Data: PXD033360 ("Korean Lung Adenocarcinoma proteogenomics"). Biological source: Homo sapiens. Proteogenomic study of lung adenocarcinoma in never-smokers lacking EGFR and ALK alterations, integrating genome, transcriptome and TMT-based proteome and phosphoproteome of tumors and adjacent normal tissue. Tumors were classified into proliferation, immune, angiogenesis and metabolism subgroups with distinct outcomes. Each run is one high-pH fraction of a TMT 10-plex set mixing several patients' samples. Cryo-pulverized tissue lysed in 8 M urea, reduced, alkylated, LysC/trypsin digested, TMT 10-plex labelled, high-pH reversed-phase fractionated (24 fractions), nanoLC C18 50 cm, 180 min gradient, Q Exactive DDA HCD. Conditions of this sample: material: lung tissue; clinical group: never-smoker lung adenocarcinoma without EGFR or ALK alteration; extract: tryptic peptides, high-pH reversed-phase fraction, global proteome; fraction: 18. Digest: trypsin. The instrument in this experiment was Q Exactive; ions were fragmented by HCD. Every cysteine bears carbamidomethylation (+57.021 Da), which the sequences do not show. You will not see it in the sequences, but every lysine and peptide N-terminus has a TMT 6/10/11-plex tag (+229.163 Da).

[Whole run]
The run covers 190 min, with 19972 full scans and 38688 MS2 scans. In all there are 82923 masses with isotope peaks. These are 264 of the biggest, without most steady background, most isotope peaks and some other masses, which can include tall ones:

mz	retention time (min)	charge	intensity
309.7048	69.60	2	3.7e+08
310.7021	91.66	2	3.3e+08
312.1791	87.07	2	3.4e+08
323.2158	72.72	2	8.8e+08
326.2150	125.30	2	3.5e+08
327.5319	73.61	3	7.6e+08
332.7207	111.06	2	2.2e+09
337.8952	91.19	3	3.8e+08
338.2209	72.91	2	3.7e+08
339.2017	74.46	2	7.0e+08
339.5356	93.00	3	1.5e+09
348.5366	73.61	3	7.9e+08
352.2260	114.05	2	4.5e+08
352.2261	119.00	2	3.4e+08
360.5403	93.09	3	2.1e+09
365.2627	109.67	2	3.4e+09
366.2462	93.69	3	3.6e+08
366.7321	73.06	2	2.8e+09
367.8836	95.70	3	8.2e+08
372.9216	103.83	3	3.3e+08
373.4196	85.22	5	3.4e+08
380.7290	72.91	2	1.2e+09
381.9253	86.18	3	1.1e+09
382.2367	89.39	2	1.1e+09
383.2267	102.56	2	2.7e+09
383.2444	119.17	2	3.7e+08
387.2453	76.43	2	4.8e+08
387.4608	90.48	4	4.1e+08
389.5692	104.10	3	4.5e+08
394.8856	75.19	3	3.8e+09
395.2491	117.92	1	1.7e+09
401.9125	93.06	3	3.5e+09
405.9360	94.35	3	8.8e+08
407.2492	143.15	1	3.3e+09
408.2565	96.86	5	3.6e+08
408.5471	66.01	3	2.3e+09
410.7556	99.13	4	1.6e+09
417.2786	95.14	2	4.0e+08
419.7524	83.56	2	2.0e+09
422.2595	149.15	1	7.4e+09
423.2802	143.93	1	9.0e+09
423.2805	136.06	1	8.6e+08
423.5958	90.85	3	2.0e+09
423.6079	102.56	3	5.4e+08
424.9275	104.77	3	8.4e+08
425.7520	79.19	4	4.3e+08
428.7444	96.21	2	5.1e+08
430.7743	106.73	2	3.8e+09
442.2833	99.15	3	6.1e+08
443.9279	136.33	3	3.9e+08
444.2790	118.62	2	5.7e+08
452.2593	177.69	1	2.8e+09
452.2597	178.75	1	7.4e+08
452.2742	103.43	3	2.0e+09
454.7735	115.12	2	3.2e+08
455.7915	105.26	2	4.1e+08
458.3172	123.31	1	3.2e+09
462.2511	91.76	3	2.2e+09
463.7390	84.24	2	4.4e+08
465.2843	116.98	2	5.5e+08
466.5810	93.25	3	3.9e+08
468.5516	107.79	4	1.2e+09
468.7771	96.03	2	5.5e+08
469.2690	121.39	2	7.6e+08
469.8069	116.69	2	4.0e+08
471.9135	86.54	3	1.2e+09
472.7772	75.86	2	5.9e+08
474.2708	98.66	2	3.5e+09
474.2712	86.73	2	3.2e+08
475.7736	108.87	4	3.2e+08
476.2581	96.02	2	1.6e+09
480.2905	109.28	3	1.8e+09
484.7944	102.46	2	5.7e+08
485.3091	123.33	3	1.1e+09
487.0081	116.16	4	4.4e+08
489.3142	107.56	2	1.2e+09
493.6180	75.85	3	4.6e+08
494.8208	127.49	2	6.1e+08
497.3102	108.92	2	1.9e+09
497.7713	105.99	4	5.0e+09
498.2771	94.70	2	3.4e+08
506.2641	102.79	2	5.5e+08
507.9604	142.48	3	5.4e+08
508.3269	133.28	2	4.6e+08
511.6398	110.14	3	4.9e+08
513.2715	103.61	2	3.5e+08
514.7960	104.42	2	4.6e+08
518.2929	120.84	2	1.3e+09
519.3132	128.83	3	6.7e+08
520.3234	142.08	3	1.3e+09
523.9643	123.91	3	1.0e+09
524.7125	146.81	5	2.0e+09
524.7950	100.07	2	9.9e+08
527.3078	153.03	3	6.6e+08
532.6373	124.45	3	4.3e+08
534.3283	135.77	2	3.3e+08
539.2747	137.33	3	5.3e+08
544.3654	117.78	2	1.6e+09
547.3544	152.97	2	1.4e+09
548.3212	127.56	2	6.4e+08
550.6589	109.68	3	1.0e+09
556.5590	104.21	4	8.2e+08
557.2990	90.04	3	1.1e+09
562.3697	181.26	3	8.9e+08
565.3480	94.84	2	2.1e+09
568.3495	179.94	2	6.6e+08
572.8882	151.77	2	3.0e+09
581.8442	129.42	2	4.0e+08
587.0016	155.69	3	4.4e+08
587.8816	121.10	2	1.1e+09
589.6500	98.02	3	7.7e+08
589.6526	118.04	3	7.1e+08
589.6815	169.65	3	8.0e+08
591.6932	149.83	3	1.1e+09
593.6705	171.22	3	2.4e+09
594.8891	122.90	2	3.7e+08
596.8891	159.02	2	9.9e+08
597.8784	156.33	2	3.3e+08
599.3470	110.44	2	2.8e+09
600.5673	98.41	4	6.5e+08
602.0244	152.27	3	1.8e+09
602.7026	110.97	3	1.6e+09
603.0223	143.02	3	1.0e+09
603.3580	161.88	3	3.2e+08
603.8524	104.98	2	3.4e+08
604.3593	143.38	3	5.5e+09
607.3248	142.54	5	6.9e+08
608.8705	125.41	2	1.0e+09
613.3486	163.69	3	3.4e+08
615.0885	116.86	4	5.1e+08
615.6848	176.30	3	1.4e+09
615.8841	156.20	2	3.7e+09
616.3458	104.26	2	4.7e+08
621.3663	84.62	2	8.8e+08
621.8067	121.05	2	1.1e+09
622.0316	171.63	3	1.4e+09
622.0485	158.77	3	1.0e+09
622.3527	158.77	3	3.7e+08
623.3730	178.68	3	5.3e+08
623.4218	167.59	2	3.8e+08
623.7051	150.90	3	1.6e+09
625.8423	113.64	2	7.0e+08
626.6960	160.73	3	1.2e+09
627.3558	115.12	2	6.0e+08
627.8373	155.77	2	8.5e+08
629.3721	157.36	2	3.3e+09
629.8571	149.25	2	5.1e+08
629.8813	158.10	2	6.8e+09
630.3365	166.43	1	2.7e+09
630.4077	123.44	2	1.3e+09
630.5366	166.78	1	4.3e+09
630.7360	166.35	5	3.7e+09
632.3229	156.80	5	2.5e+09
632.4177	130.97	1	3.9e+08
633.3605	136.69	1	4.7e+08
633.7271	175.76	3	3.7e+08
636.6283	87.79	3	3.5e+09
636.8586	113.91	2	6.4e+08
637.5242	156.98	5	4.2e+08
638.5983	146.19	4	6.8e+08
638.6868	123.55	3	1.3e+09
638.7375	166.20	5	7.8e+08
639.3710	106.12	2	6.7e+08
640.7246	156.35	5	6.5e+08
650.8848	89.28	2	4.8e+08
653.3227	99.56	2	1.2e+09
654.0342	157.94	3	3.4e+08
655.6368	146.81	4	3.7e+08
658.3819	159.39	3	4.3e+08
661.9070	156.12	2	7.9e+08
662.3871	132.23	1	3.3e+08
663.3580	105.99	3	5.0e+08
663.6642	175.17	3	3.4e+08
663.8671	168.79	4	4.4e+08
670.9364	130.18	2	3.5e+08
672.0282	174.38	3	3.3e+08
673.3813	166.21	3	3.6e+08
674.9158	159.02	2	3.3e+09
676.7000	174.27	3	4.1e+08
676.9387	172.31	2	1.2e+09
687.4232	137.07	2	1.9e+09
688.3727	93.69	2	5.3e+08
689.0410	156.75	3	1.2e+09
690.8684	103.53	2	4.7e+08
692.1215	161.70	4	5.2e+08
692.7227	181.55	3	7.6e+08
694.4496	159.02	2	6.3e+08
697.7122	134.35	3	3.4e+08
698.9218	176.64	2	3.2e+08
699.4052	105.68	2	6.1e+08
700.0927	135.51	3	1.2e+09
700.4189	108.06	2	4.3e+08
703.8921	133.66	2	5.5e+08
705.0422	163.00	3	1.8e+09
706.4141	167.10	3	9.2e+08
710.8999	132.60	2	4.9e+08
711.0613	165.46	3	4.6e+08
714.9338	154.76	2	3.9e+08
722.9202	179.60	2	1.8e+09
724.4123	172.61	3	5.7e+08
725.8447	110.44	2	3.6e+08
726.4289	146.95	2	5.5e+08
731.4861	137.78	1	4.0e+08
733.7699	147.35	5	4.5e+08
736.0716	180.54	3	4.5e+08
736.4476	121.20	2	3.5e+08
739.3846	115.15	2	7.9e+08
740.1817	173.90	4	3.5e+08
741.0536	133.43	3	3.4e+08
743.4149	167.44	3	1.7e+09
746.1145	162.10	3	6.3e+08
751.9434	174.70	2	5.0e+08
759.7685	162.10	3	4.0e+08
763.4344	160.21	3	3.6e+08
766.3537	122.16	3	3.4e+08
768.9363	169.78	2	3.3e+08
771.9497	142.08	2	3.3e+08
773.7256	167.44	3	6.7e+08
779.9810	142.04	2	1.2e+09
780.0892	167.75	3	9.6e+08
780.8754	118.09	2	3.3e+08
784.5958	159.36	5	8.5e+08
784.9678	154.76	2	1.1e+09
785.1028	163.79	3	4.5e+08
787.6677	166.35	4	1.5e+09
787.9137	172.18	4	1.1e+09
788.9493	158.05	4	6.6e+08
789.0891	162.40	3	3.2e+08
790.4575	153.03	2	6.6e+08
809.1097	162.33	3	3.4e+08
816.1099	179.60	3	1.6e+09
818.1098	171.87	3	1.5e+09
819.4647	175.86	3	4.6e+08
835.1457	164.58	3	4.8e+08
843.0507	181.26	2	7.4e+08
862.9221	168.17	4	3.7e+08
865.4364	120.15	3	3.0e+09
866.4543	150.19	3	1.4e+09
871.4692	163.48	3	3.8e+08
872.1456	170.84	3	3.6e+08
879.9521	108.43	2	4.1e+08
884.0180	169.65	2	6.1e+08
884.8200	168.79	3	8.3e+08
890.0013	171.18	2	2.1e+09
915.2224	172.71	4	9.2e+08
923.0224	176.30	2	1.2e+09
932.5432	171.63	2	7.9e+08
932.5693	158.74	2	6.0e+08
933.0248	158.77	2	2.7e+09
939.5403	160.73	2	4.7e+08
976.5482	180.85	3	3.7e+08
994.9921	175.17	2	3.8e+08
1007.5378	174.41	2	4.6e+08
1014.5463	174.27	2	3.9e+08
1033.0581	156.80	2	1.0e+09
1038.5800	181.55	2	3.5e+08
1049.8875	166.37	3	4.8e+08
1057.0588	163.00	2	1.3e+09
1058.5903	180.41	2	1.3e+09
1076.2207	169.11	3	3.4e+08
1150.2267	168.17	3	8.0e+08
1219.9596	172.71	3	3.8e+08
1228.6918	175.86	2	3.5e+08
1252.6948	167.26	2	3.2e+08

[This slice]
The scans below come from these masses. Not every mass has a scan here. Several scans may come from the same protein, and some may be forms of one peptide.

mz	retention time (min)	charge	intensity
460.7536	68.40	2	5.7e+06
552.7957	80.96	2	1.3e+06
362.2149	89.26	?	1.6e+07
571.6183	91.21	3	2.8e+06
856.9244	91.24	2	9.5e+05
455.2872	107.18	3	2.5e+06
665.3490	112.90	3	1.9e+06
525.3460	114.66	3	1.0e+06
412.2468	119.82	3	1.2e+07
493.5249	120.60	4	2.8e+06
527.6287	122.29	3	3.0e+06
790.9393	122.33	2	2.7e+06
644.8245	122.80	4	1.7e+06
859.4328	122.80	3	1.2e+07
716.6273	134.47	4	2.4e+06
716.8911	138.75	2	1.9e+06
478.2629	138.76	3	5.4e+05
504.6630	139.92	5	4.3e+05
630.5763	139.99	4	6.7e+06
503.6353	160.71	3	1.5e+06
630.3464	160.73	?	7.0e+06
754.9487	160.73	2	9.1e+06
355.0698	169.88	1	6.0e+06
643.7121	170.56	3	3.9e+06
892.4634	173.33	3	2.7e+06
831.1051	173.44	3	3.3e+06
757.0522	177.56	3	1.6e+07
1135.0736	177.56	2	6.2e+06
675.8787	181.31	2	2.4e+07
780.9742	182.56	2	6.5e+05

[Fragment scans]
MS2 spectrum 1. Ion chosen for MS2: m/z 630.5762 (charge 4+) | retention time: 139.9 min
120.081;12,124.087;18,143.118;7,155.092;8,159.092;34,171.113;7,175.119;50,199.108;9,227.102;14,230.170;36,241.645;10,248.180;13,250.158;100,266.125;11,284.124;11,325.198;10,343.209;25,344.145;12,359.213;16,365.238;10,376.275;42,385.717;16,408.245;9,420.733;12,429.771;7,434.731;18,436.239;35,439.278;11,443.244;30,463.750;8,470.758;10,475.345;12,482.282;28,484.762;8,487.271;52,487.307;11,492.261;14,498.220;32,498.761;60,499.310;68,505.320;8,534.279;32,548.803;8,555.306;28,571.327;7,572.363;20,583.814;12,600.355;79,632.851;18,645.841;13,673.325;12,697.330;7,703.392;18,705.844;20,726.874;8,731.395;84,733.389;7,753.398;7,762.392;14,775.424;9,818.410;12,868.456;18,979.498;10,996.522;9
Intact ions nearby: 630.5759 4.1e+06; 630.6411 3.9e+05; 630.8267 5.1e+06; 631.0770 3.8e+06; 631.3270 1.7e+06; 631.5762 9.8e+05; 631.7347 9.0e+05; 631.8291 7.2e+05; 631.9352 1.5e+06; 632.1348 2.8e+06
Peak assignments:
175.12,y1+
499.31,y4+
250.16,y4++
385.72,y7++
555.31,y10++
726.87,y13++
359.21,b1+
487.27,b2+
600.36,b3+
731.40,b4+
868.46,b5+
434.73,b5++
996.52,b6+
498.76,b6++
534.28,b7++
583.81,b8++
705.84,b10++
762.39,b11++
482.28,y4-NH3+
241.65,y4-NH3++
753.40,y7-NH3+
697.33,b10-NH3++
572.36,a3+
143.12,AV-CO internal
171.11,AV internal
199.11,PE-CO internal
227.10,PE internal
266.13,HQ internal
284.12,PEG internal
325.20,PAR internal
344.15,VED internal
498.22,PEGVD internal
230.17,tag ion
Proposed peptide: EQLMHQAVEDLPEGVDPARR
Confidence: 0.99
Source protein: Villin-like protein (VILL, O15195)

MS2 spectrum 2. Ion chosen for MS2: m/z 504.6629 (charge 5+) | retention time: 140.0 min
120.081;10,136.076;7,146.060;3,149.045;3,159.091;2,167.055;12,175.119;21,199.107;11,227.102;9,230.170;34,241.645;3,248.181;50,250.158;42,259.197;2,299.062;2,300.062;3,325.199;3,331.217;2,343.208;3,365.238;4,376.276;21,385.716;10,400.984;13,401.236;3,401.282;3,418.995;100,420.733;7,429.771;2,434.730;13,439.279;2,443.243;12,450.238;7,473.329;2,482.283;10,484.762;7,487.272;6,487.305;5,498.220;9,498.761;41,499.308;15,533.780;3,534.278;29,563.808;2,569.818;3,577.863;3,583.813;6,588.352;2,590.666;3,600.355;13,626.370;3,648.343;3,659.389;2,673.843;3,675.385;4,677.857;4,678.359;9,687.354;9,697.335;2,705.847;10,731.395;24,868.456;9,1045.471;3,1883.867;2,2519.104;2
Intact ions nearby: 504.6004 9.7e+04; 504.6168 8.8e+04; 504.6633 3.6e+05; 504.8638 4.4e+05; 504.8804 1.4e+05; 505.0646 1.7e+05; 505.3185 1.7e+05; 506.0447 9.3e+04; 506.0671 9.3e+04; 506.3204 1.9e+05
The same neutral mass as scan 1, in a different charge state and at about the same time. Recurring here: that scan's b6++, b7++, b8++, b10++, y1+, y4+, y4++ and y7++.
Peak assignments:
175.12,y1+
331.22,y2+
499.31,y4+
250.16,y4++
385.72,y7++
450.24,y8++
487.27,b2+
600.36,b3+
731.40,b4+
868.46,b5+
434.73,b5++
498.76,b6++
534.28,b7++
583.81,b8++
705.85,b10++
482.28,y4-NH3+
241.65,y4-NH3++
697.34,b10-NH3++
199.11,PE-CO internal
227.10,PE internal
325.20,PAR internal
498.22,PEGVD internal
230.17,tag ion
Proposed peptide: EQLMHQAVEDLPEGVDPARR
Confidence: 0.99
Source protein: Villin-like protein (VILL, O15195)

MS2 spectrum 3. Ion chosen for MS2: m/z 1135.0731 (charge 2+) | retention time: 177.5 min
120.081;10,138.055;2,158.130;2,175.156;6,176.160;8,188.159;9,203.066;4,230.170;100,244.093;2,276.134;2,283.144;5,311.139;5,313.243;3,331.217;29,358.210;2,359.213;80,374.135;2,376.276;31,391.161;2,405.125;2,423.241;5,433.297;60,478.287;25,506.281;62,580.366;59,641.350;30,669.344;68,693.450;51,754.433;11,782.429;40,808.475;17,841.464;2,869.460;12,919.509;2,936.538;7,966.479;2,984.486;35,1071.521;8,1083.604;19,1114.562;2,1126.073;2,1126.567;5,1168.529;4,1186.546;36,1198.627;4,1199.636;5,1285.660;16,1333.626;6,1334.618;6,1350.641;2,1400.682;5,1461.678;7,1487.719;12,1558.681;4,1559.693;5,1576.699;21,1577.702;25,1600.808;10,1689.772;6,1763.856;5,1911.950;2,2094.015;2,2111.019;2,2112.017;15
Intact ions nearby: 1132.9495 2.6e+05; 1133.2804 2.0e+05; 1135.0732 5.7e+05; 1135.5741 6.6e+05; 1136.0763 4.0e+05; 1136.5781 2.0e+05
Peak assignments:
376.28,y1+
433.30,y2+
580.37,y3+
693.45,y4+
808.48,y5+
936.54,y6+
1083.60,y7+
1198.63,y8+
1285.66,y9+
1400.68,y10+
1487.72,y11+
1600.81,y12+
1763.86,y13+
359.21,b1+
506.28,b2+
669.34,b3+
782.43,b4+
869.46,b5+
984.49,b6+
1071.52,b7+
1186.55,b8+
1333.63,b9+
1461.68,b10+
1576.70,b11+
1689.77,b12+
919.51,y6-NH3+
966.48,b6-H2O+
1168.53,b8-H2O+
1558.68,b11-H2O+
331.22,a1+
478.29,a2+
641.35,a3+
754.43,a4+
841.46,a5+
1126.07,p-H2O++
1126.57,p-NH3++
203.07,SD internal
244.09,QD internal
276.13,FQ internal
283.14,FY-CO internal
311.14,FY internal
391.16,DFQ internal
405.13,SDSD internal
120.08,Imm-F
230.17,tag ion
1199.64,y8+ M+1
1559.69,b11-H2O+ M+1
1577.70,b11+ M+1
Proposed peptide: EFYLSDSDFQDIFGK
Confidence: 0.99
Source protein: Villin-like protein (VILL, O15195)

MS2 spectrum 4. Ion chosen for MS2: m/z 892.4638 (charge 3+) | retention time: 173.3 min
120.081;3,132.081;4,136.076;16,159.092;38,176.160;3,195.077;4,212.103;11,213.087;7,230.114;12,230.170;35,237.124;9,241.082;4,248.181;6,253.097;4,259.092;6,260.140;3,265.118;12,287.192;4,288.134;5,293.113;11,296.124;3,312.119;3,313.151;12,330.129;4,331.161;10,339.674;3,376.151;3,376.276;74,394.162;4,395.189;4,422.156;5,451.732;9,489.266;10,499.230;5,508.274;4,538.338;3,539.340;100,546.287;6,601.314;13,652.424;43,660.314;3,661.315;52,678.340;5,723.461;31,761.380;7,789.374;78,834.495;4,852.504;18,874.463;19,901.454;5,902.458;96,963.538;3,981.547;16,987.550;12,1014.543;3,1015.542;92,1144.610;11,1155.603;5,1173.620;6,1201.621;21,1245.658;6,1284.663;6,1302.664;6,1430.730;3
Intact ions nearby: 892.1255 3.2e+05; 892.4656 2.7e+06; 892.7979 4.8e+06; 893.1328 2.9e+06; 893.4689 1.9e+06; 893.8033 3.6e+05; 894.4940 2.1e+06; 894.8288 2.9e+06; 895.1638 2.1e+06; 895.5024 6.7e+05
Peak assignments:
376.28,y1+
539.34,y2+
652.42,y3+
723.46,y4+
852.50,y5+
981.55,y6+
1144.61,y7+
1245.66,y8+
287.19,b1+
489.27,b2+
546.29,b3+
661.32,b4+
789.37,b5+
902.46,b6+
1015.54,b7+
1201.62,b8+
1302.66,b9+
1430.73,b10+
834.50,y5-H2O+
963.54,y6-H2O+
1284.66,b9-H2O+
761.38,a5+
874.46,a6+
987.55,a7+
1173.62,a8+
212.10,TQ-H2O internal
230.11,TQ internal
237.12,TY-CO internal
241.08,EE-H2O internal
259.09,EE internal
260.14,WT-CO internal
265.12,TY internal
288.13,WT internal
293.11,YE internal
312.12,EEA-H2O internal
313.15,TQT-H2O internal
330.13,EEA internal
331.16,TQT internal
376.15,TYE-H2O internal
394.16,TYE internal
422.16,YEE internal
136.08,Imm-Y
159.09,Imm-W
230.17,tag ion
Proposed peptide: GW(+15.99)GDQLIWTQTYEEALYK
Confidence: 0.90
Source protein: Anterior gradient protein 2 homolog (AGR2, O95994)

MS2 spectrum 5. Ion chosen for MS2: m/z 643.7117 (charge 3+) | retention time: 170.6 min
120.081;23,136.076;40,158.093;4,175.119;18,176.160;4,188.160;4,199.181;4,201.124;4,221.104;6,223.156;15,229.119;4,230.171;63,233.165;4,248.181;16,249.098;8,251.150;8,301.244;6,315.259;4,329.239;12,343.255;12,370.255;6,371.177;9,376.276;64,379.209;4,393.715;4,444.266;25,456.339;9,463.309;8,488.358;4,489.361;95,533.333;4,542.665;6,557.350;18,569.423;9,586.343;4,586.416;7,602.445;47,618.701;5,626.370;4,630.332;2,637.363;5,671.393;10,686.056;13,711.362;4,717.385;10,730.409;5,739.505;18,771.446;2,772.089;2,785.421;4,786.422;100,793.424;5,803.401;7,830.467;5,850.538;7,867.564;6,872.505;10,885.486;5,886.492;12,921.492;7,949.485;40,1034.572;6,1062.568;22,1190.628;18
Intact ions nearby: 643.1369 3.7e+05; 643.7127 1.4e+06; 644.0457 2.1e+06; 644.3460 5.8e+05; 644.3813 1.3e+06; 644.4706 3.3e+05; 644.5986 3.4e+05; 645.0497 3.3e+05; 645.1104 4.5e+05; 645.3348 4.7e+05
Peak assignments:
376.28,y1+
489.36,y2+
602.45,y3+
739.51,y4+
370.26,y4++
867.56,y5+
329.24,b1+
444.27,b2+
557.35,b3+
671.39,b4+
786.42,b5+
949.49,b6+
1062.57,b7+
1190.63,b8+
850.54,y5-NH3+
301.24,a1+
921.49,a6+
1034.57,a7+
201.12,DL-CO internal
223.16,HI-CO internal
229.12,DL internal
251.15,HI internal
379.21,LQH internal
136.08,Imm-Y
230.17,tag ion
Proposed peptide: VDLNDYLQHILK
Confidence: 0.99
Source protein: Coatomer subunit beta (COPB1, P53618)

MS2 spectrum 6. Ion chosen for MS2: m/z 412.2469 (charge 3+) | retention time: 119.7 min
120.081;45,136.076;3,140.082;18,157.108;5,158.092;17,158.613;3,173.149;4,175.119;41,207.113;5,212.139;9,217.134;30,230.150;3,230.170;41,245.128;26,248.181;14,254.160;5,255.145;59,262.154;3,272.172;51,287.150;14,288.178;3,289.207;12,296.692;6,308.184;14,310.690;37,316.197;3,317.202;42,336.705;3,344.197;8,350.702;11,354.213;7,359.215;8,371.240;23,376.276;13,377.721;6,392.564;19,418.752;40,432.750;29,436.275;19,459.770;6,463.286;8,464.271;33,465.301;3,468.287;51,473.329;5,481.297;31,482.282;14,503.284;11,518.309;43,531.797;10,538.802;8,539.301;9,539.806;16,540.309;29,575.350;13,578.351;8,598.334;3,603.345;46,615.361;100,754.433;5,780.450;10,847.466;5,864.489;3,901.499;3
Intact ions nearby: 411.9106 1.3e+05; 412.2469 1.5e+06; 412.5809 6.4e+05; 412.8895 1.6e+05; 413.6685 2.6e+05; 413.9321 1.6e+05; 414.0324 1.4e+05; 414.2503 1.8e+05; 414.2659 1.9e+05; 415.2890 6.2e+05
Peak assignments:
175.12,y1+
272.17,y2+
371.24,y3+
518.31,y4+
615.36,y5+
308.18,y5++
459.77,y7++
317.20,b1+
464.27,b2+
310.69,b3++
359.22,b4++
864.49,b5+
432.75,b5++
482.28,b6++
157.11,y1-H2O+
158.09,y1-NH3+
254.16,y2-H2O+
255.15,y2-NH3+
354.21,y3-NH3+
598.33,y5-NH3+
754.43,y6-NH3+
377.72,y6-NH3++
901.50,y7-NH3+
603.35,b3-NH3+
350.70,b4-NH3++
847.47,b5-NH3+
289.21,a1+
436.28,a2+
217.13,PF-CO internal
245.13,PF internal
344.20,PFV internal
120.08,Imm-F
230.17,tag ion
Proposed peptide: SFRPFVPR
Confidence: 0.99
Source protein: Lipopolysaccharide-binding protein (LBP, P18428)

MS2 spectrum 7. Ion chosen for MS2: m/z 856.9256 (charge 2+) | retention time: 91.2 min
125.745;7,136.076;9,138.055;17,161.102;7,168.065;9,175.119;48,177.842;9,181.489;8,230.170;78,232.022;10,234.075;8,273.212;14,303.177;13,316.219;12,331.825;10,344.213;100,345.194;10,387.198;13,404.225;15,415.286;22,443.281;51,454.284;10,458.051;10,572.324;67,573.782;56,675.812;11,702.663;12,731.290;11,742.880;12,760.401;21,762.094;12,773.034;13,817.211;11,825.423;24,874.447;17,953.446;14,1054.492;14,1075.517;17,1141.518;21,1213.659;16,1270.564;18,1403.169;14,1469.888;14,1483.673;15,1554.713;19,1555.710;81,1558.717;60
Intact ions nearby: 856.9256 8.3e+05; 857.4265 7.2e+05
Peak assignments:
175.12,y1+
303.18,y2+
404.23,y3+
953.45,y8+
1054.49,y9+
1141.52,y10+
1270.56,y11+
344.21,b1+
443.28,b2+
572.32,b3+
760.40,b5+
874.45,b6+
1075.52,b8+
387.20,y3-NH3+
316.22,a1+
415.29,a2+
136.08,Imm-Y
230.17,tag ion
Proposed peptide: NVESTNSNAYTQR
Confidence: 0.99
Source protein: Leucine zipper protein 1 (LUZP1, Q86V48)

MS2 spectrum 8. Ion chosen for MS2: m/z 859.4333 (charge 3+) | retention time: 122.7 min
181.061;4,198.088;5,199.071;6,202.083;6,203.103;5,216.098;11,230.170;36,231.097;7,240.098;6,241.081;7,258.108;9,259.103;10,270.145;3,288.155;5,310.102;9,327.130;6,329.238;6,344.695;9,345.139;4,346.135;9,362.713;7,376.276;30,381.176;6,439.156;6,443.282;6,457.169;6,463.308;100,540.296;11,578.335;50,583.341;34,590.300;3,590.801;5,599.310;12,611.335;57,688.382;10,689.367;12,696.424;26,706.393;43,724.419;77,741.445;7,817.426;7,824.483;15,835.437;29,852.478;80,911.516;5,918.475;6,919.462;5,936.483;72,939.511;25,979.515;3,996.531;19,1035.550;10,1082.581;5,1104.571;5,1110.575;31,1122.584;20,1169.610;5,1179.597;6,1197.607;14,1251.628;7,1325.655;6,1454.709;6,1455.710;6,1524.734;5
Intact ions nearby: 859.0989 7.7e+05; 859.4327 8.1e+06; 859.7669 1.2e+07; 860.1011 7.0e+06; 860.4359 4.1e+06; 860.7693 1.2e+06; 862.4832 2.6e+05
Peak assignments:
376.28,y1+
463.31,y2+
578.34,y3+
706.39,y4+
835.44,y5+
936.48,y6+
1035.55,y7+
1122.58,y8+
1251.63,y9+
329.24,b1+
540.30,b3+
611.34,b4+
724.42,b5+
852.48,b6+
939.51,b7+
996.53,b8+
1110.58,b9+
1197.61,b10+
1325.66,b11+
1454.71,b12+
688.38,y4-H2O+
689.37,y4-NH3+
344.70,y4-H2O++
817.43,y5-H2O+
918.48,y6-H2O+
919.46,y6-NH3+
1104.57,y8-H2O+
1179.60,b10-H2O+
583.34,a4+
696.42,a5+
824.48,a6+
911.52,a7+
1082.58,a9+
1169.61,a10+
198.09,QS-H2O internal
202.08,NS internal
203.10,TE-CO internal
216.10,QS internal
231.10,TE internal
240.10,QE-H2O internal
258.11,QE internal
259.10,SGN internal
270.15,SVT-H2O internal
288.16,SVT internal
327.13,SQE-H2O internal
345.14,SQE internal
346.14,SGNS internal
230.17,tag ion
1455.71,b12+ M+1
Proposed peptide: VD(-18.01)NALQSGNSQESVTEQDSK
Confidence: 0.85
Source protein: Immunoglobulin kappa light chain (P0DOX7) (or a close relative)

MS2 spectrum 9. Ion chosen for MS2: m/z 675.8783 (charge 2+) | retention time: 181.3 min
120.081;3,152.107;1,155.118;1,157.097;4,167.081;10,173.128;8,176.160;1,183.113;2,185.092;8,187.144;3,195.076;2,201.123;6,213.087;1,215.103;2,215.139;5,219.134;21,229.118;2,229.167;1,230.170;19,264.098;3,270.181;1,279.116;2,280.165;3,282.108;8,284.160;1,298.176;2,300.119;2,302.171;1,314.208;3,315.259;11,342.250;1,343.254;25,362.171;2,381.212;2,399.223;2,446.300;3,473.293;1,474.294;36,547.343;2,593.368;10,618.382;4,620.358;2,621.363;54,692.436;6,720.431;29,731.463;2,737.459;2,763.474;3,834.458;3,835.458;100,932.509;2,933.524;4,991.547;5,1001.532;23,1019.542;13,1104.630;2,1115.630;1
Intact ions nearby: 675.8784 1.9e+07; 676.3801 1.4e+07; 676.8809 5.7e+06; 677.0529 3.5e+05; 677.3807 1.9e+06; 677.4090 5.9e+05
Peak assignments:
219.13,y2+
343.25,b1+
474.29,b2+
621.36,b3+
720.43,b4+
835.46,b5+
932.51,b6+
1019.54,b7+
201.12,y2-H2O+
314.21,y3-H2O+
1001.53,b7-H2O+
315.26,a1+
446.30,a2+
593.37,a3+
692.44,a4+
991.55,a7+
157.10,PS-CO internal
167.08,PS-H2O internal
185.09,PS internal
187.14,LT-CO internal
213.09,DP internal
215.10,VD internal
215.14,LT internal
279.12,MF internal
280.17,PSL-H2O internal
282.11,DPS-H2O internal
284.16,SLT-H2O internal
298.18,PSL internal
300.12,DPS internal
302.17,SLT internal
362.17,FVD internal
399.22,PSLT internal
120.08,Imm-F
230.17,tag ion
Proposed peptide: IMFVDPSLTV
Confidence: 0.99
Source protein: Anterior gradient protein 2 homolog (AGR2, O95994) (or a close relative)

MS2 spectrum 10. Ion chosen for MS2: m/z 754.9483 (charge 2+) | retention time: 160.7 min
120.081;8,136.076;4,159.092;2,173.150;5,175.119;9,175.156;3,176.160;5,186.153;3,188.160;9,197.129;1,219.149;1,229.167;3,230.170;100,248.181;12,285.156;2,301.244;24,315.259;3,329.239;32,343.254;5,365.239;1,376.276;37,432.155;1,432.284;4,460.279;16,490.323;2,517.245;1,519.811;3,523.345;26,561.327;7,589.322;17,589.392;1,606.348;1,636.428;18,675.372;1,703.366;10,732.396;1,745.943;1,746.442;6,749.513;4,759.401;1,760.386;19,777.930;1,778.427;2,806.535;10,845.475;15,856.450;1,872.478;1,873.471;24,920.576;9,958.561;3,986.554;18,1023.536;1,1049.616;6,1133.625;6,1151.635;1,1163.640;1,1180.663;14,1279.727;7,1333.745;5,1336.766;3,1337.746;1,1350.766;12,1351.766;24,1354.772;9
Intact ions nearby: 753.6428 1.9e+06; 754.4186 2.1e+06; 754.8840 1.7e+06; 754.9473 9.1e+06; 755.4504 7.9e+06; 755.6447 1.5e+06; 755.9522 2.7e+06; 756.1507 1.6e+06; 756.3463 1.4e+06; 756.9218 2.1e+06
Peak assignments:
376.28,y1+
523.35,y2+
636.43,y3+
749.51,y4+
806.54,y5+
920.58,y6+
1049.62,y7+
1180.66,y8+
329.24,b1+
460.28,b2+
589.32,b3+
703.37,b4+
760.39,b5+
873.47,b6+
986.55,b7+
1133.63,b8+
1163.64,y8-NH3+
856.45,b6-NH3+
301.24,a1+
432.28,a2+
561.33,a3+
675.37,a4+
732.40,a5+
845.48,a6+
958.56,a7+
745.94,p-H2O++
746.44,p-NH3++
285.16,NGL internal
432.16,MENG internal
120.08,Imm-F
230.17,tag ion
Proposed peptide: VMENGLLFK
Confidence: 0.99
Source protein: Glycerol-3-phosphate dehydrogenase 1-like protein (GPD1L, Q8N335)

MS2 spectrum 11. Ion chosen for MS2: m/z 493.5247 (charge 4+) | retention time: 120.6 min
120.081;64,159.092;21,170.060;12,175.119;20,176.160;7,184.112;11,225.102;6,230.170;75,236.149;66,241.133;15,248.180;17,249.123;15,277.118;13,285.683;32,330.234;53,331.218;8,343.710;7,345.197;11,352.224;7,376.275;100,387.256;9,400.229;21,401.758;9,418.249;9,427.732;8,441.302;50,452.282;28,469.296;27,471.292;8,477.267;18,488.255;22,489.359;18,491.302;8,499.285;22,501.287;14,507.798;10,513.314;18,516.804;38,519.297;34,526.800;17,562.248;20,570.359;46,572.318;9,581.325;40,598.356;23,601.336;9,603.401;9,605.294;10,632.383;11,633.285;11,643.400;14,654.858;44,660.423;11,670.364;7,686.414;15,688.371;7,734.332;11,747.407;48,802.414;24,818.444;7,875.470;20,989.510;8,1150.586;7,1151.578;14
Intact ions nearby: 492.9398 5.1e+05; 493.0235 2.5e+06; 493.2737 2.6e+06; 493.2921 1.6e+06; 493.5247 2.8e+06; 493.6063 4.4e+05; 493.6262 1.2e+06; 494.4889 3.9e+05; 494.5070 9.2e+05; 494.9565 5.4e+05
Peak assignments:
376.28,y1+
352.22,y4++
401.76,y5++
452.28,y6++
516.80,y7++
581.33,y8++
654.86,y9++
686.41,y4-NH3+
343.71,y4-NH3++
507.80,y7-H2O++
572.32,y8-H2O++
499.29,b2-CH4SO+
598.36,b3-CH4SO+
477.27,p-CH4SO++++
120.08,Imm-F
159.09,Imm-W
230.17,tag ion
Proposed peptide: M(+15.99)WVFEETVNGRK isolated at M+1
Confidence: 0.90
Source protein: Glycerol-3-phosphate dehydrogenase 1-like protein (GPD1L, Q8N335)

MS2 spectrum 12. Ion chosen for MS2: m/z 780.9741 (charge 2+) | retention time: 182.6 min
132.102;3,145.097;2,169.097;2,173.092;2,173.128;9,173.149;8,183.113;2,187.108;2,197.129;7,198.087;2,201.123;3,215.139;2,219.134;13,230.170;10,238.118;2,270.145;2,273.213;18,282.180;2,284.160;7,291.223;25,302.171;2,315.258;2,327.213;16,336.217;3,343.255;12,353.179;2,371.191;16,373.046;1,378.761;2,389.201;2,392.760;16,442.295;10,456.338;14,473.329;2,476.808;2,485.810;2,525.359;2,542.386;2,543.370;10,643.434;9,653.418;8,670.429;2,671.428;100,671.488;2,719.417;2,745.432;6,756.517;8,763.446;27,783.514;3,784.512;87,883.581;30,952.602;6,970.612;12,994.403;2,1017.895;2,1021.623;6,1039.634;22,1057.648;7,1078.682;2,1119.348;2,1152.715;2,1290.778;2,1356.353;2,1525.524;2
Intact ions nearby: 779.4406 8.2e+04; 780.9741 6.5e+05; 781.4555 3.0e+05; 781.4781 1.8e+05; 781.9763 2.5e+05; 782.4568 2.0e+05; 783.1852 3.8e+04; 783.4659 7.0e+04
Peak assignments:
132.10,y1+
219.13,y2+
343.26,b1+
456.34,b2+
543.37,b3+
671.43,b4+
784.51,b5+
883.58,b6+
970.61,b7+
1057.65,b8+
201.12,y2-H2O+
525.36,b3-H2O+
653.42,b4-H2O+
952.60,b7-H2O+
1039.63,b8-H2O+
1152.72,b9-H2O+
315.26,a1+
643.43,a4+
756.52,a5+
145.10,TA-CO internal
169.10,VS-H2O internal
173.09,TA internal
187.11,VS internal
197.13,IT-H2O internal
215.14,IT internal
284.16,SIT-H2O internal
302.17,SIT internal
389.20,SSIT internal
230.17,tag ion
Proposed peptide: LISQIVSSITASL
Confidence: 0.99
Source protein: Tubulin alpha-1B chain (TUBA1B, P68363) (or a close relative)

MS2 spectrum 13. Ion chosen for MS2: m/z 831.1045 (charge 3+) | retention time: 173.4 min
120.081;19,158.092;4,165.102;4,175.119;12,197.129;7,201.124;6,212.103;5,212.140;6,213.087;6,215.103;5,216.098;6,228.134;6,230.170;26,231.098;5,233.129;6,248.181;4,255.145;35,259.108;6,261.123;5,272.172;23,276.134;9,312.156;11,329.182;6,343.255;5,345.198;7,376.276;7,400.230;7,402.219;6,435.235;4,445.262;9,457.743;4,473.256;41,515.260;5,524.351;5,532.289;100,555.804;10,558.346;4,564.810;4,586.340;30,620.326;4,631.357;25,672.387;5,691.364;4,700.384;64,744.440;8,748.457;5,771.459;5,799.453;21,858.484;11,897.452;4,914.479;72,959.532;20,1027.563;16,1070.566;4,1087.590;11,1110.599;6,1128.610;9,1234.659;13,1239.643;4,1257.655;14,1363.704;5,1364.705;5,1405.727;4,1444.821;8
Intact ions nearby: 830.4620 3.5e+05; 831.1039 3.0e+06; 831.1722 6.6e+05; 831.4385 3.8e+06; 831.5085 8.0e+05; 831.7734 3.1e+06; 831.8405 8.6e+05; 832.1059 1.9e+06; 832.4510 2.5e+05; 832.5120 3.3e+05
Peak assignments:
175.12,y1+
272.17,y2+
435.24,y3+
532.29,y4+
631.36,y5+
744.44,y6+
858.48,y7+
959.53,y8+
1087.59,y9+
1234.66,y10+
1363.70,y11+
345.20,b1+
402.22,b2+
473.26,b3+
586.34,b4+
700.38,b5+
799.45,b6+
914.48,b7+
1027.56,b8+
1128.61,b9+
1257.66,b10+
158.09,y1-NH3+
255.15,y2-NH3+
515.26,y4-NH3+
1070.57,y9-NH3+
897.45,b7-NH3+
1110.60,b9-H2O+
1239.64,b10-H2O+
445.26,a3+
558.35,a4+
672.39,a5+
771.46,a6+
197.13,VP internal
213.09,TE-H2O internal
215.10,VD internal
216.10,TN internal
228.13,LN internal
231.10,TE internal
233.13,PY-CO internal
261.12,PY internal
276.13,FQ internal
329.18,TNL internal
120.08,Imm-F
230.17,tag ion
1364.71,y11+ M+1
Proposed peptide: DGALNVDLTEFQTNLVPYPR
Confidence: 0.99
Source protein: Tubulin alpha-1B chain (TUBA1B, P68363) (or a close relative)

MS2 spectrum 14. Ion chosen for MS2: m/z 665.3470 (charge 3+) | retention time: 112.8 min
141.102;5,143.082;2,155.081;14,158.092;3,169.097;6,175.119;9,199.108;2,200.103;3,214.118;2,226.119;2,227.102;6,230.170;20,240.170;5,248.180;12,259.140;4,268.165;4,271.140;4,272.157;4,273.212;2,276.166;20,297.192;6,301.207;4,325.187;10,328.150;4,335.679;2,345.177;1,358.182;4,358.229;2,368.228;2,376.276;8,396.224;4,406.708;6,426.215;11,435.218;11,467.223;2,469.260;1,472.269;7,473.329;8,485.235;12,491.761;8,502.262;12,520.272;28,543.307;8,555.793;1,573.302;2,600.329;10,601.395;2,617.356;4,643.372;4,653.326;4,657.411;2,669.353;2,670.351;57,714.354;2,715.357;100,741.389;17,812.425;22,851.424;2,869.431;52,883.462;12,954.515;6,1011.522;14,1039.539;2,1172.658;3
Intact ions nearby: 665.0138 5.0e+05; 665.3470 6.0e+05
Peak assignments:
175.12,y1+
276.17,y2+
502.26,y4+
573.30,y5+
670.35,y6+
335.68,y6++
741.39,y7+
883.46,y9+
1011.52,y11+
301.21,b1+
358.23,b2+
472.27,b4+
543.31,b5+
600.33,b6+
715.36,b7+
869.43,b9+
1039.54,b11+
158.09,y1-NH3+
259.14,y2-NH3+
485.24,y4-NH3+
653.33,y6-NH3+
851.42,b9-H2O+
273.21,a1+
141.10,AP-CO internal
143.08,AA internal
155.08,PG internal
169.10,AP internal
199.11,PE-CO internal
200.10,GAA internal
214.12,AAA internal
227.10,PE internal
268.17,PGL internal
271.14,GAAA internal
325.19,PGLG internal
328.15,PET internal
396.22,PGLGA internal
230.17,tag ion
Proposed peptide: AGGGAGDPGLGAAAAPAPETR isolated at M+1
Confidence: 0.90

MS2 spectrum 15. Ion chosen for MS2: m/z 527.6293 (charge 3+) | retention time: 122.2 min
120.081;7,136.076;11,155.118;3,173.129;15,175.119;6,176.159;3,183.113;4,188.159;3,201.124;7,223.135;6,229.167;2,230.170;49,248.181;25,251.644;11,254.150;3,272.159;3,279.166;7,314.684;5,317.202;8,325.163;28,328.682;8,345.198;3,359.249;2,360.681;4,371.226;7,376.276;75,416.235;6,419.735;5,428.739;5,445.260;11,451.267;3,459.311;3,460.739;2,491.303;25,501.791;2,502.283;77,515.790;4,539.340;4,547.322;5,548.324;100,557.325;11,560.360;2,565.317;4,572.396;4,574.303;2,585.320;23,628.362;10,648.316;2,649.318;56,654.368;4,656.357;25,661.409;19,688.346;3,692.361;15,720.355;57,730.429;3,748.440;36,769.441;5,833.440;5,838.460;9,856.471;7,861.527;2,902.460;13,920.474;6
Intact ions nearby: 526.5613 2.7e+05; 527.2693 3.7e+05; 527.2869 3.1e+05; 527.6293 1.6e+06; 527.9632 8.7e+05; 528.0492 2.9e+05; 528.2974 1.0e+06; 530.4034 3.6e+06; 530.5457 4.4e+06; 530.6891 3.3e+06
Peak assignments:
376.28,y1+
491.30,y2+
548.32,y3+
661.41,y4+
748.44,y5+
861.53,y6+
317.20,b1+
445.26,b2+
502.28,b3+
649.32,b4+
720.36,b5+
833.44,b6+
920.47,b7+
359.25,y1-NH3+
730.43,y5-H2O+
585.32,b4-CH4SO+
656.36,b5-CH4SO+
769.44,b6-CH4SO+
856.47,b7-CH4SO+
902.46,b7-H2O+
692.36,a5+
173.13,LS-CO internal
183.11,LS-H2O internal
201.12,LS internal
254.15,ALS-H2O internal
272.16,ALS internal
230.17,tag ion
Proposed peptide: SQGM(+15.99)ALSLGDK
Confidence: 0.99
Source protein: Coatomer subunit beta (COPB1, P53618)

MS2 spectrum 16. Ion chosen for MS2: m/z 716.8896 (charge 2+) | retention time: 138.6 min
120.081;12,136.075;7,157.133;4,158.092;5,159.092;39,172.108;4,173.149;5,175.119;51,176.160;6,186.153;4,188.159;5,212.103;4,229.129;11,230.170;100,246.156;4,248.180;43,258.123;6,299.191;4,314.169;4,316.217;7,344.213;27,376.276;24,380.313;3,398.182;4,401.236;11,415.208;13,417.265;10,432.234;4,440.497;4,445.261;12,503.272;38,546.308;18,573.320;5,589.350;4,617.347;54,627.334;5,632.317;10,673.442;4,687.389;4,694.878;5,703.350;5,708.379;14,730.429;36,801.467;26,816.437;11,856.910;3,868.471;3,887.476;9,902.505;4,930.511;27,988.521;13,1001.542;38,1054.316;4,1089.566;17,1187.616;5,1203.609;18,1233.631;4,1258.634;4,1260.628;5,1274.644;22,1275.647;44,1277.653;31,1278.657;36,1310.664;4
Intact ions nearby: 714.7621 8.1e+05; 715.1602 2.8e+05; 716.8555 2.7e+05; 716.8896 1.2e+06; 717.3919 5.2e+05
Peak assignments:
175.12,y1+
246.16,y2+
432.23,y3+
503.27,y4+
632.32,y5+
703.35,y6+
816.44,y7+
887.48,y8+
988.52,y9+
1089.57,y10+
344.21,b1+
445.26,b2+
546.31,b3+
617.35,b4+
730.43,b5+
801.47,b6+
930.51,b7+
1001.54,b8+
1187.62,b9+
158.09,y1-NH3+
229.13,y2-NH3+
415.21,y3-NH3+
316.22,a1+
417.27,a2+
589.35,a4+
708.38,p-NH3++
258.12,AW internal
314.17,IAE internal
159.09,Imm-W
230.17,tag ion
Proposed peptide: NTTAIAEAWAR
Confidence: 0.99
Source protein: Tubulin alpha-1B chain (TUBA1B, P68363) (or a close relative)

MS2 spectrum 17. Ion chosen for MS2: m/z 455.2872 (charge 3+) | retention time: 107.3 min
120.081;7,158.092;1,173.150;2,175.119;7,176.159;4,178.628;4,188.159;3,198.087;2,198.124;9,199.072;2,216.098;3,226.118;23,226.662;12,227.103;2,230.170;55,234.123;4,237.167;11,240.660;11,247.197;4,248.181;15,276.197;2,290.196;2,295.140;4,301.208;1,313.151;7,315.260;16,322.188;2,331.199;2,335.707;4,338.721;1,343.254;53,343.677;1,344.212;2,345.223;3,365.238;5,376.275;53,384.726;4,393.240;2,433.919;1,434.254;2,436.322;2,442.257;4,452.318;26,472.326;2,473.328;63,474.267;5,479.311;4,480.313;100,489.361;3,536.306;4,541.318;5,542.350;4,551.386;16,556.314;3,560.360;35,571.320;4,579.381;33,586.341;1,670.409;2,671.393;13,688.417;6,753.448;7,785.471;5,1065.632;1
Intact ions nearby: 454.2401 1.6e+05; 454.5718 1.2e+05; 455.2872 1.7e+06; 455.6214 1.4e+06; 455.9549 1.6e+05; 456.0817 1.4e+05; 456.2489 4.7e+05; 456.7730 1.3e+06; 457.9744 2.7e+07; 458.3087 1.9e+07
Peak assignments:
376.28,y1+
473.33,y2+
237.17,y2++
560.36,y3+
688.42,y4+
785.47,y5+
393.24,y5++
343.25,b1+
480.31,b2+
240.66,b2++
579.38,b3+
290.20,b3++
338.72,b4++
542.35,y3-H2O+
670.41,y4-H2O+
671.39,y4-NH3+
335.71,y4-H2O++
384.73,y5-NH3++
315.26,a1+
452.32,a2+
551.39,a3+
198.09,QS-H2O internal
198.12,PQ-CO internal
216.10,QS internal
226.12,PQ internal
295.14,PQS-H2O internal
313.15,PQS internal
230.17,tag ion
Proposed peptide: LHVPQSPK
Confidence: 0.99
Source protein: Villin-like protein (VILL, O15195)

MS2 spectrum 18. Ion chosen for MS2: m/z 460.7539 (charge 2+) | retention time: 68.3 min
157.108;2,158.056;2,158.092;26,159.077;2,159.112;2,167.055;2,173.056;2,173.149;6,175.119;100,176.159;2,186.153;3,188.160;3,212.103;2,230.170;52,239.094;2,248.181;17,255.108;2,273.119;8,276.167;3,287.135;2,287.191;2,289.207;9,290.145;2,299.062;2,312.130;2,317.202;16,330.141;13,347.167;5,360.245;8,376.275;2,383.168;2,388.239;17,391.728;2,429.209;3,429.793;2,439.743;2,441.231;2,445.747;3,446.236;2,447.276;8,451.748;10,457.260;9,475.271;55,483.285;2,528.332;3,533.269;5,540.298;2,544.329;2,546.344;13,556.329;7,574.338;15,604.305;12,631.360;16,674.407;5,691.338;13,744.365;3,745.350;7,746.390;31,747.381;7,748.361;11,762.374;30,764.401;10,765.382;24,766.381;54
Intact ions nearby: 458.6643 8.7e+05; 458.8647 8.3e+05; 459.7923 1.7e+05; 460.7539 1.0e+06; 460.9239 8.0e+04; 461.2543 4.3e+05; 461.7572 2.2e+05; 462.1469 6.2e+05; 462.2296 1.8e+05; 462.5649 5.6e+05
Peak assignments:
175.12,y1+
290.15,y2+
347.17,y3+
446.24,y4+
533.27,y5+
604.31,y6+
317.20,b1+
388.24,b2+
475.27,b3+
574.34,b4+
631.36,b5+
746.39,b6+
157.11,y1-H2O+
158.09,y1-NH3+
273.12,y2-NH3+
330.14,y3-NH3+
429.21,y4-NH3+
457.26,b3-H2O+
556.33,b4-H2O+
289.21,a1+
360.25,a2+
447.28,a3+
546.34,a4+
451.75,p-H2O++
159.08,AS internal
173.06,GD internal
230.17,tag ion
Proposed peptide: SASVGDR
Confidence: 0.99
Source protein: Immunoglobulin kappa light chain (P0DOX7) (or a close relative)

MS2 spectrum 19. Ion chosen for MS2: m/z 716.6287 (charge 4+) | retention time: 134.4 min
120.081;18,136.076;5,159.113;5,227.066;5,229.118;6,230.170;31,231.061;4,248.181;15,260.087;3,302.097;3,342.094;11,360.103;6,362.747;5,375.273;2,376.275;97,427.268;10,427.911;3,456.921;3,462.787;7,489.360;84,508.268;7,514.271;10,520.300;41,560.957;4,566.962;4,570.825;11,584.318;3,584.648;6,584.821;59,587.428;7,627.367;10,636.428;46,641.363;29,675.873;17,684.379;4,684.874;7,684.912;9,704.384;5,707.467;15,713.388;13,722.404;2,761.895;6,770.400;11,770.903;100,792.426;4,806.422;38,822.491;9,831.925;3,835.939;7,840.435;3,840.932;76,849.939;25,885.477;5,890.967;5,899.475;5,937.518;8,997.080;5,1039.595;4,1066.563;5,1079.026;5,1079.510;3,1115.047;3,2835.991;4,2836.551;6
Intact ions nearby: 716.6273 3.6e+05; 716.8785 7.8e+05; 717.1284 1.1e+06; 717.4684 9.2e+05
Peak assignments:
376.28,y1+
489.36,y2+
636.43,y3+
707.47,y4+
822.49,y5+
937.52,y6+
1066.56,y7+
587.43,b1+
362.75,b2++
427.27,b3++
462.79,b4++
1039.60,b5+
520.30,b5++
584.82,b6++
641.36,b7++
427.91,b7+++
684.87,b8++
456.92,b8+++
713.39,b9++
770.90,b10++
514.27,b10+++
806.42,b11++
849.94,b12++
566.96,b12+++
899.48,b13++
1079.03,b16++
675.87,b8-H2O++
704.38,b9-H2O++
761.90,b10-H2O++
840.93,b12-H2O++
890.97,b13-NH3++
229.12,VE internal
231.06,DD internal
260.09,SGD internal
302.10,DDA internal
342.09,EDD-H2O internal
360.10,EDD internal
120.08,Imm-F
230.17,tag ion
Proposed peptide: KHEADELSGDASVEDDAFIK
Confidence: 0.99
Source protein: SAFB-like transcription modulator (SLTM, Q9NWH9)

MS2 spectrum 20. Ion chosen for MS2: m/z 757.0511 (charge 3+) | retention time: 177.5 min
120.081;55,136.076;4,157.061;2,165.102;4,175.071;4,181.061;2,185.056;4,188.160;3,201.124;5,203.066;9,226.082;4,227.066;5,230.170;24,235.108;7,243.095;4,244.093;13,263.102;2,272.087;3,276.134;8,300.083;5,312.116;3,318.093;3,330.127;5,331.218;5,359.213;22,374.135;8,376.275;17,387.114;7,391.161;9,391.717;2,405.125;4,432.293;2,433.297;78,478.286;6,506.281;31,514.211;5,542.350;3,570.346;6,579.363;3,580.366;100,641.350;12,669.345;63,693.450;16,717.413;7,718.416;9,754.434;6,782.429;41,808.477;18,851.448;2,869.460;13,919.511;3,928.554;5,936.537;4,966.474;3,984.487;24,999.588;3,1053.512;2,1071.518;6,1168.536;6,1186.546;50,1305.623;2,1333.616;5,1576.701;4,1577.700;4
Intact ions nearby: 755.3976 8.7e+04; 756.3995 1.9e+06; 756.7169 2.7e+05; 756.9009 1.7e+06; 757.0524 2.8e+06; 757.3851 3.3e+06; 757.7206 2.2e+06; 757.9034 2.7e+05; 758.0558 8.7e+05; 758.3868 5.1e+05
Same neutral mass as scan 3, in a different charge state and at about the same time. The peaks in common include that scan's b9+, b11+, y1+, y2+, y3+, y4+, y5+ and y6+.
Peak assignments:
376.28,y1+
433.30,y2+
580.37,y3+
693.45,y4+
808.48,y5+
936.54,y6+
359.21,b1+
506.28,b2+
669.35,b3+
782.43,b4+
869.46,b5+
984.49,b6+
1071.52,b7+
1186.55,b8+
1333.62,b9+
1576.70,b11+
919.51,y6-NH3+
851.45,b5-H2O+
966.47,b6-H2O+
1053.51,b7-H2O+
1168.54,b8-H2O+
331.22,a1+
478.29,a2+
641.35,a3+
754.43,a4+
1305.62,a9+
175.07,SD-CO internal
185.06,SD-H2O internal
201.12,LS internal
203.07,SD internal
235.11,DF-CO internal
244.09,QD internal
263.10,DF internal
276.13,FQ internal
300.08,DSD-H2O internal
318.09,DSD internal
391.16,DFQ internal
405.13,SDSD internal
120.08,Imm-F
136.08,Imm-Y
230.17,tag ion
1577.70,b11+ M+1
Proposed peptide: EFYLSDSDFQDIFGK
Confidence: 0.99
Source protein: Villin-like protein (VILL, O15195)

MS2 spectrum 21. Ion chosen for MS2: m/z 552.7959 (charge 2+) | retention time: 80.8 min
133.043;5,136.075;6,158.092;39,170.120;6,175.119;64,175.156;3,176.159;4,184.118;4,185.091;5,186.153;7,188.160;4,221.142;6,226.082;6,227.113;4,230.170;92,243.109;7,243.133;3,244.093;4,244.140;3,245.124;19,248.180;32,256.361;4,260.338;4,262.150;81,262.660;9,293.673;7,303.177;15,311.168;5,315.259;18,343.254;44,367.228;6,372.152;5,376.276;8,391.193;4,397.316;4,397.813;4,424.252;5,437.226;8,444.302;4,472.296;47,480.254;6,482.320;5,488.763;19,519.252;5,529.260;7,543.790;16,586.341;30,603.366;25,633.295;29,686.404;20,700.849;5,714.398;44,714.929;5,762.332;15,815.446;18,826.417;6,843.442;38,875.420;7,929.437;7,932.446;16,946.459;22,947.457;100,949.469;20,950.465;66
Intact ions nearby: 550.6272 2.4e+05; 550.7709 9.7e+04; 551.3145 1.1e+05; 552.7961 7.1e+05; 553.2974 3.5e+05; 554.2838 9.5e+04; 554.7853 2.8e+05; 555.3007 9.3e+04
Peak assignments:
175.12,y1+
262.15,y2+
391.19,y3+
519.25,y4+
633.30,y5+
762.33,y6+
343.25,b1+
472.30,b2+
586.34,b3+
714.40,b4+
843.44,b5+
158.09,y1-NH3+
244.14,y2-H2O+
245.12,y2-NH3+
826.42,b5-NH3+
315.26,a1+
444.30,a2+
686.40,a4+
815.45,a5+
543.79,p-H2O++
226.08,EN-H2O internal
243.11,NQ internal
244.09,EN internal
372.15,ENQ internal
230.17,tag ion
Proposed peptide: LENQESR
Confidence: 0.99
Source protein: Rho GTPase-activating protein 26 (ARHGAP26, Q9UNA1)

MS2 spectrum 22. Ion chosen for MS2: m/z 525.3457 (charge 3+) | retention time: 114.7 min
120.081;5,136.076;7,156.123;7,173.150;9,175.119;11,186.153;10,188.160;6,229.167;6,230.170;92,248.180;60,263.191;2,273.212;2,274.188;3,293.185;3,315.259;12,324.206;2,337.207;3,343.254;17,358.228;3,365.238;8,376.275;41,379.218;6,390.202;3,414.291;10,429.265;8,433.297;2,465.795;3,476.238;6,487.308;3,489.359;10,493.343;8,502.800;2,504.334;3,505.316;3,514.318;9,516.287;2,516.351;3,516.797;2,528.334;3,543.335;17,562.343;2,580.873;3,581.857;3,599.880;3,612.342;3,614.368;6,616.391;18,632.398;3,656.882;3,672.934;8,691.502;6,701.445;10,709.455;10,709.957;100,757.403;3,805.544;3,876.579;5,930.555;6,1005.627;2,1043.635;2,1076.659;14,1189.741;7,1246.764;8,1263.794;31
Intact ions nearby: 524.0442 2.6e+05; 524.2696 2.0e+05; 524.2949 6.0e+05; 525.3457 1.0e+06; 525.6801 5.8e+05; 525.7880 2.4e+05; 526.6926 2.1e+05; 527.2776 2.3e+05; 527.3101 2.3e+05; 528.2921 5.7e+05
Peak assignments:
376.28,y1+
489.36,y2+
516.35,y5++
580.87,y6++
616.39,y7++
343.25,b1+
414.29,b2+
543.34,b3+
614.37,b4+
599.88,b7++
315.26,a1+
230.17,tag ion
Proposed peptide: IAEANKLK
Confidence: 0.99
Source protein: Erlin-2 (ERLIN2, O94905)

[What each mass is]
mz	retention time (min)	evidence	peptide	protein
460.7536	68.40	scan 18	SASVGDR	Immunoglobulin kappa light chain (P0DOX7) (or a close relative)
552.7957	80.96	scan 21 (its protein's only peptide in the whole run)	LENQESR	ARHGAP26 (rests on one peptide)
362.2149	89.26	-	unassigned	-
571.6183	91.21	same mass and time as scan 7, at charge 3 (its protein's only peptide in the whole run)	NVESTNSNAYTQR	LUZP1 (rests on one peptide)
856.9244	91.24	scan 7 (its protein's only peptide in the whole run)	NVESTNSNAYTQR	LUZP1 (rests on one peptide)
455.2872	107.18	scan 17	LHVPQSPK	VILL
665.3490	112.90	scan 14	AGGGAGDPGLGAAAAPAPETR isolated at M+1	-
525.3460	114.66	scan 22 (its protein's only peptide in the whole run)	IAEANKLK	ERLIN2 (rests on one peptide)
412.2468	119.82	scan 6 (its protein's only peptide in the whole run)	SFRPFVPR	LBP (rests on one peptide)
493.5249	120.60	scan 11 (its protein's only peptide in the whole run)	M(+15.99)WVFEETVNGRK isolated at M+1	GPD1L (rests on one peptide)
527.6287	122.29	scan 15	SQGM(+15.99)ALSLGDK	COPB1
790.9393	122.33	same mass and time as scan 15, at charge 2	SQGM(+15.99)ALSLGDK	COPB1
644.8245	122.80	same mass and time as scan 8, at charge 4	VD(-18.01)NALQSGNSQESVTEQDSK	Immunoglobulin kappa light chain (P0DOX7) (or a close relative)
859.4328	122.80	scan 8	VD(-18.01)NALQSGNSQESVTEQDSK	Immunoglobulin kappa light chain (P0DOX7) (or a close relative)
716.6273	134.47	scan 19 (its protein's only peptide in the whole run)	KHEADELSGDASVEDDAFIK	SLTM (rests on one peptide)
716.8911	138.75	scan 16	NTTAIAEAWAR	TUBA1B (or a close relative)
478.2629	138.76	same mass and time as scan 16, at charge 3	NTTAIAEAWAR	TUBA1B (or a close relative)
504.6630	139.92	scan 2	EQLMHQAVEDLPEGVDPARR	VILL
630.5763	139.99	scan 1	EQLMHQAVEDLPEGVDPARR	VILL
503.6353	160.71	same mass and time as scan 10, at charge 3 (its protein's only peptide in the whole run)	VMENGLLFK	GPD1L (rests on one peptide)
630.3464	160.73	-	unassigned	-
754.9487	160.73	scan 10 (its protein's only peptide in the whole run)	VMENGLLFK	GPD1L (rests on one peptide)
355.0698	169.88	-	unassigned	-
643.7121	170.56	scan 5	VDLNDYLQHILK	COPB1
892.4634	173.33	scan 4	GW(+15.99)GDQLIWTQTYEEALYK	AGR2
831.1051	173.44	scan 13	DGALNVDLTEFQTNLVPYPR	TUBA1B (or a close relative)
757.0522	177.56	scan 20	EFYLSDSDFQDIFGK	VILL
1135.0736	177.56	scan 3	EFYLSDSDFQDIFGK	VILL
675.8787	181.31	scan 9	IMFVDPSLTV	AGR2 (or a close relative)
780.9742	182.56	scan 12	LISQIVSSITASL	TUBA1B (or a close relative)

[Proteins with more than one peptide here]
- Scans 1, 2, 3, 17 and 20: 3 peptides of Villin-like protein (VILL, O15195). These scans cover residues 44-51 and 799-833 of its 856 residues.
- Scans 4 and 9: 2 peptides of Anterior gradient protein 2 homolog (AGR2, O95994). These scans cover residues 47-64 and 128-137 of its 175 residues. 1 of the peptides could also come from a close relative.
- Scans 5 and 15: 2 peptides of Coatomer subunit beta (COPB1, P53618). These scans cover residues 860-871 and 933-943 of its 953 residues.
- Scans 8 and 18: 2 peptides of Immunoglobulin kappa light chain (P0DOX7). These scans cover residues 12-18 and 150-169 of its 214 residues. Each could also come from a close relative.
- Scans 10 and 11: 2 peptides of Glycerol-3-phosphate dehydrogenase 1-like protein (GPD1L, Q8N335). These scans cover residues 40-51 and 172-180 of its 351 residues.
- Scans 12, 13 and 16: 3 peptides of Tubulin alpha-1B chain (TUBA1B, P68363). These scans cover residues 230-242, 245-264 and 380-390 of its 451 residues. Each could also come from a close relative.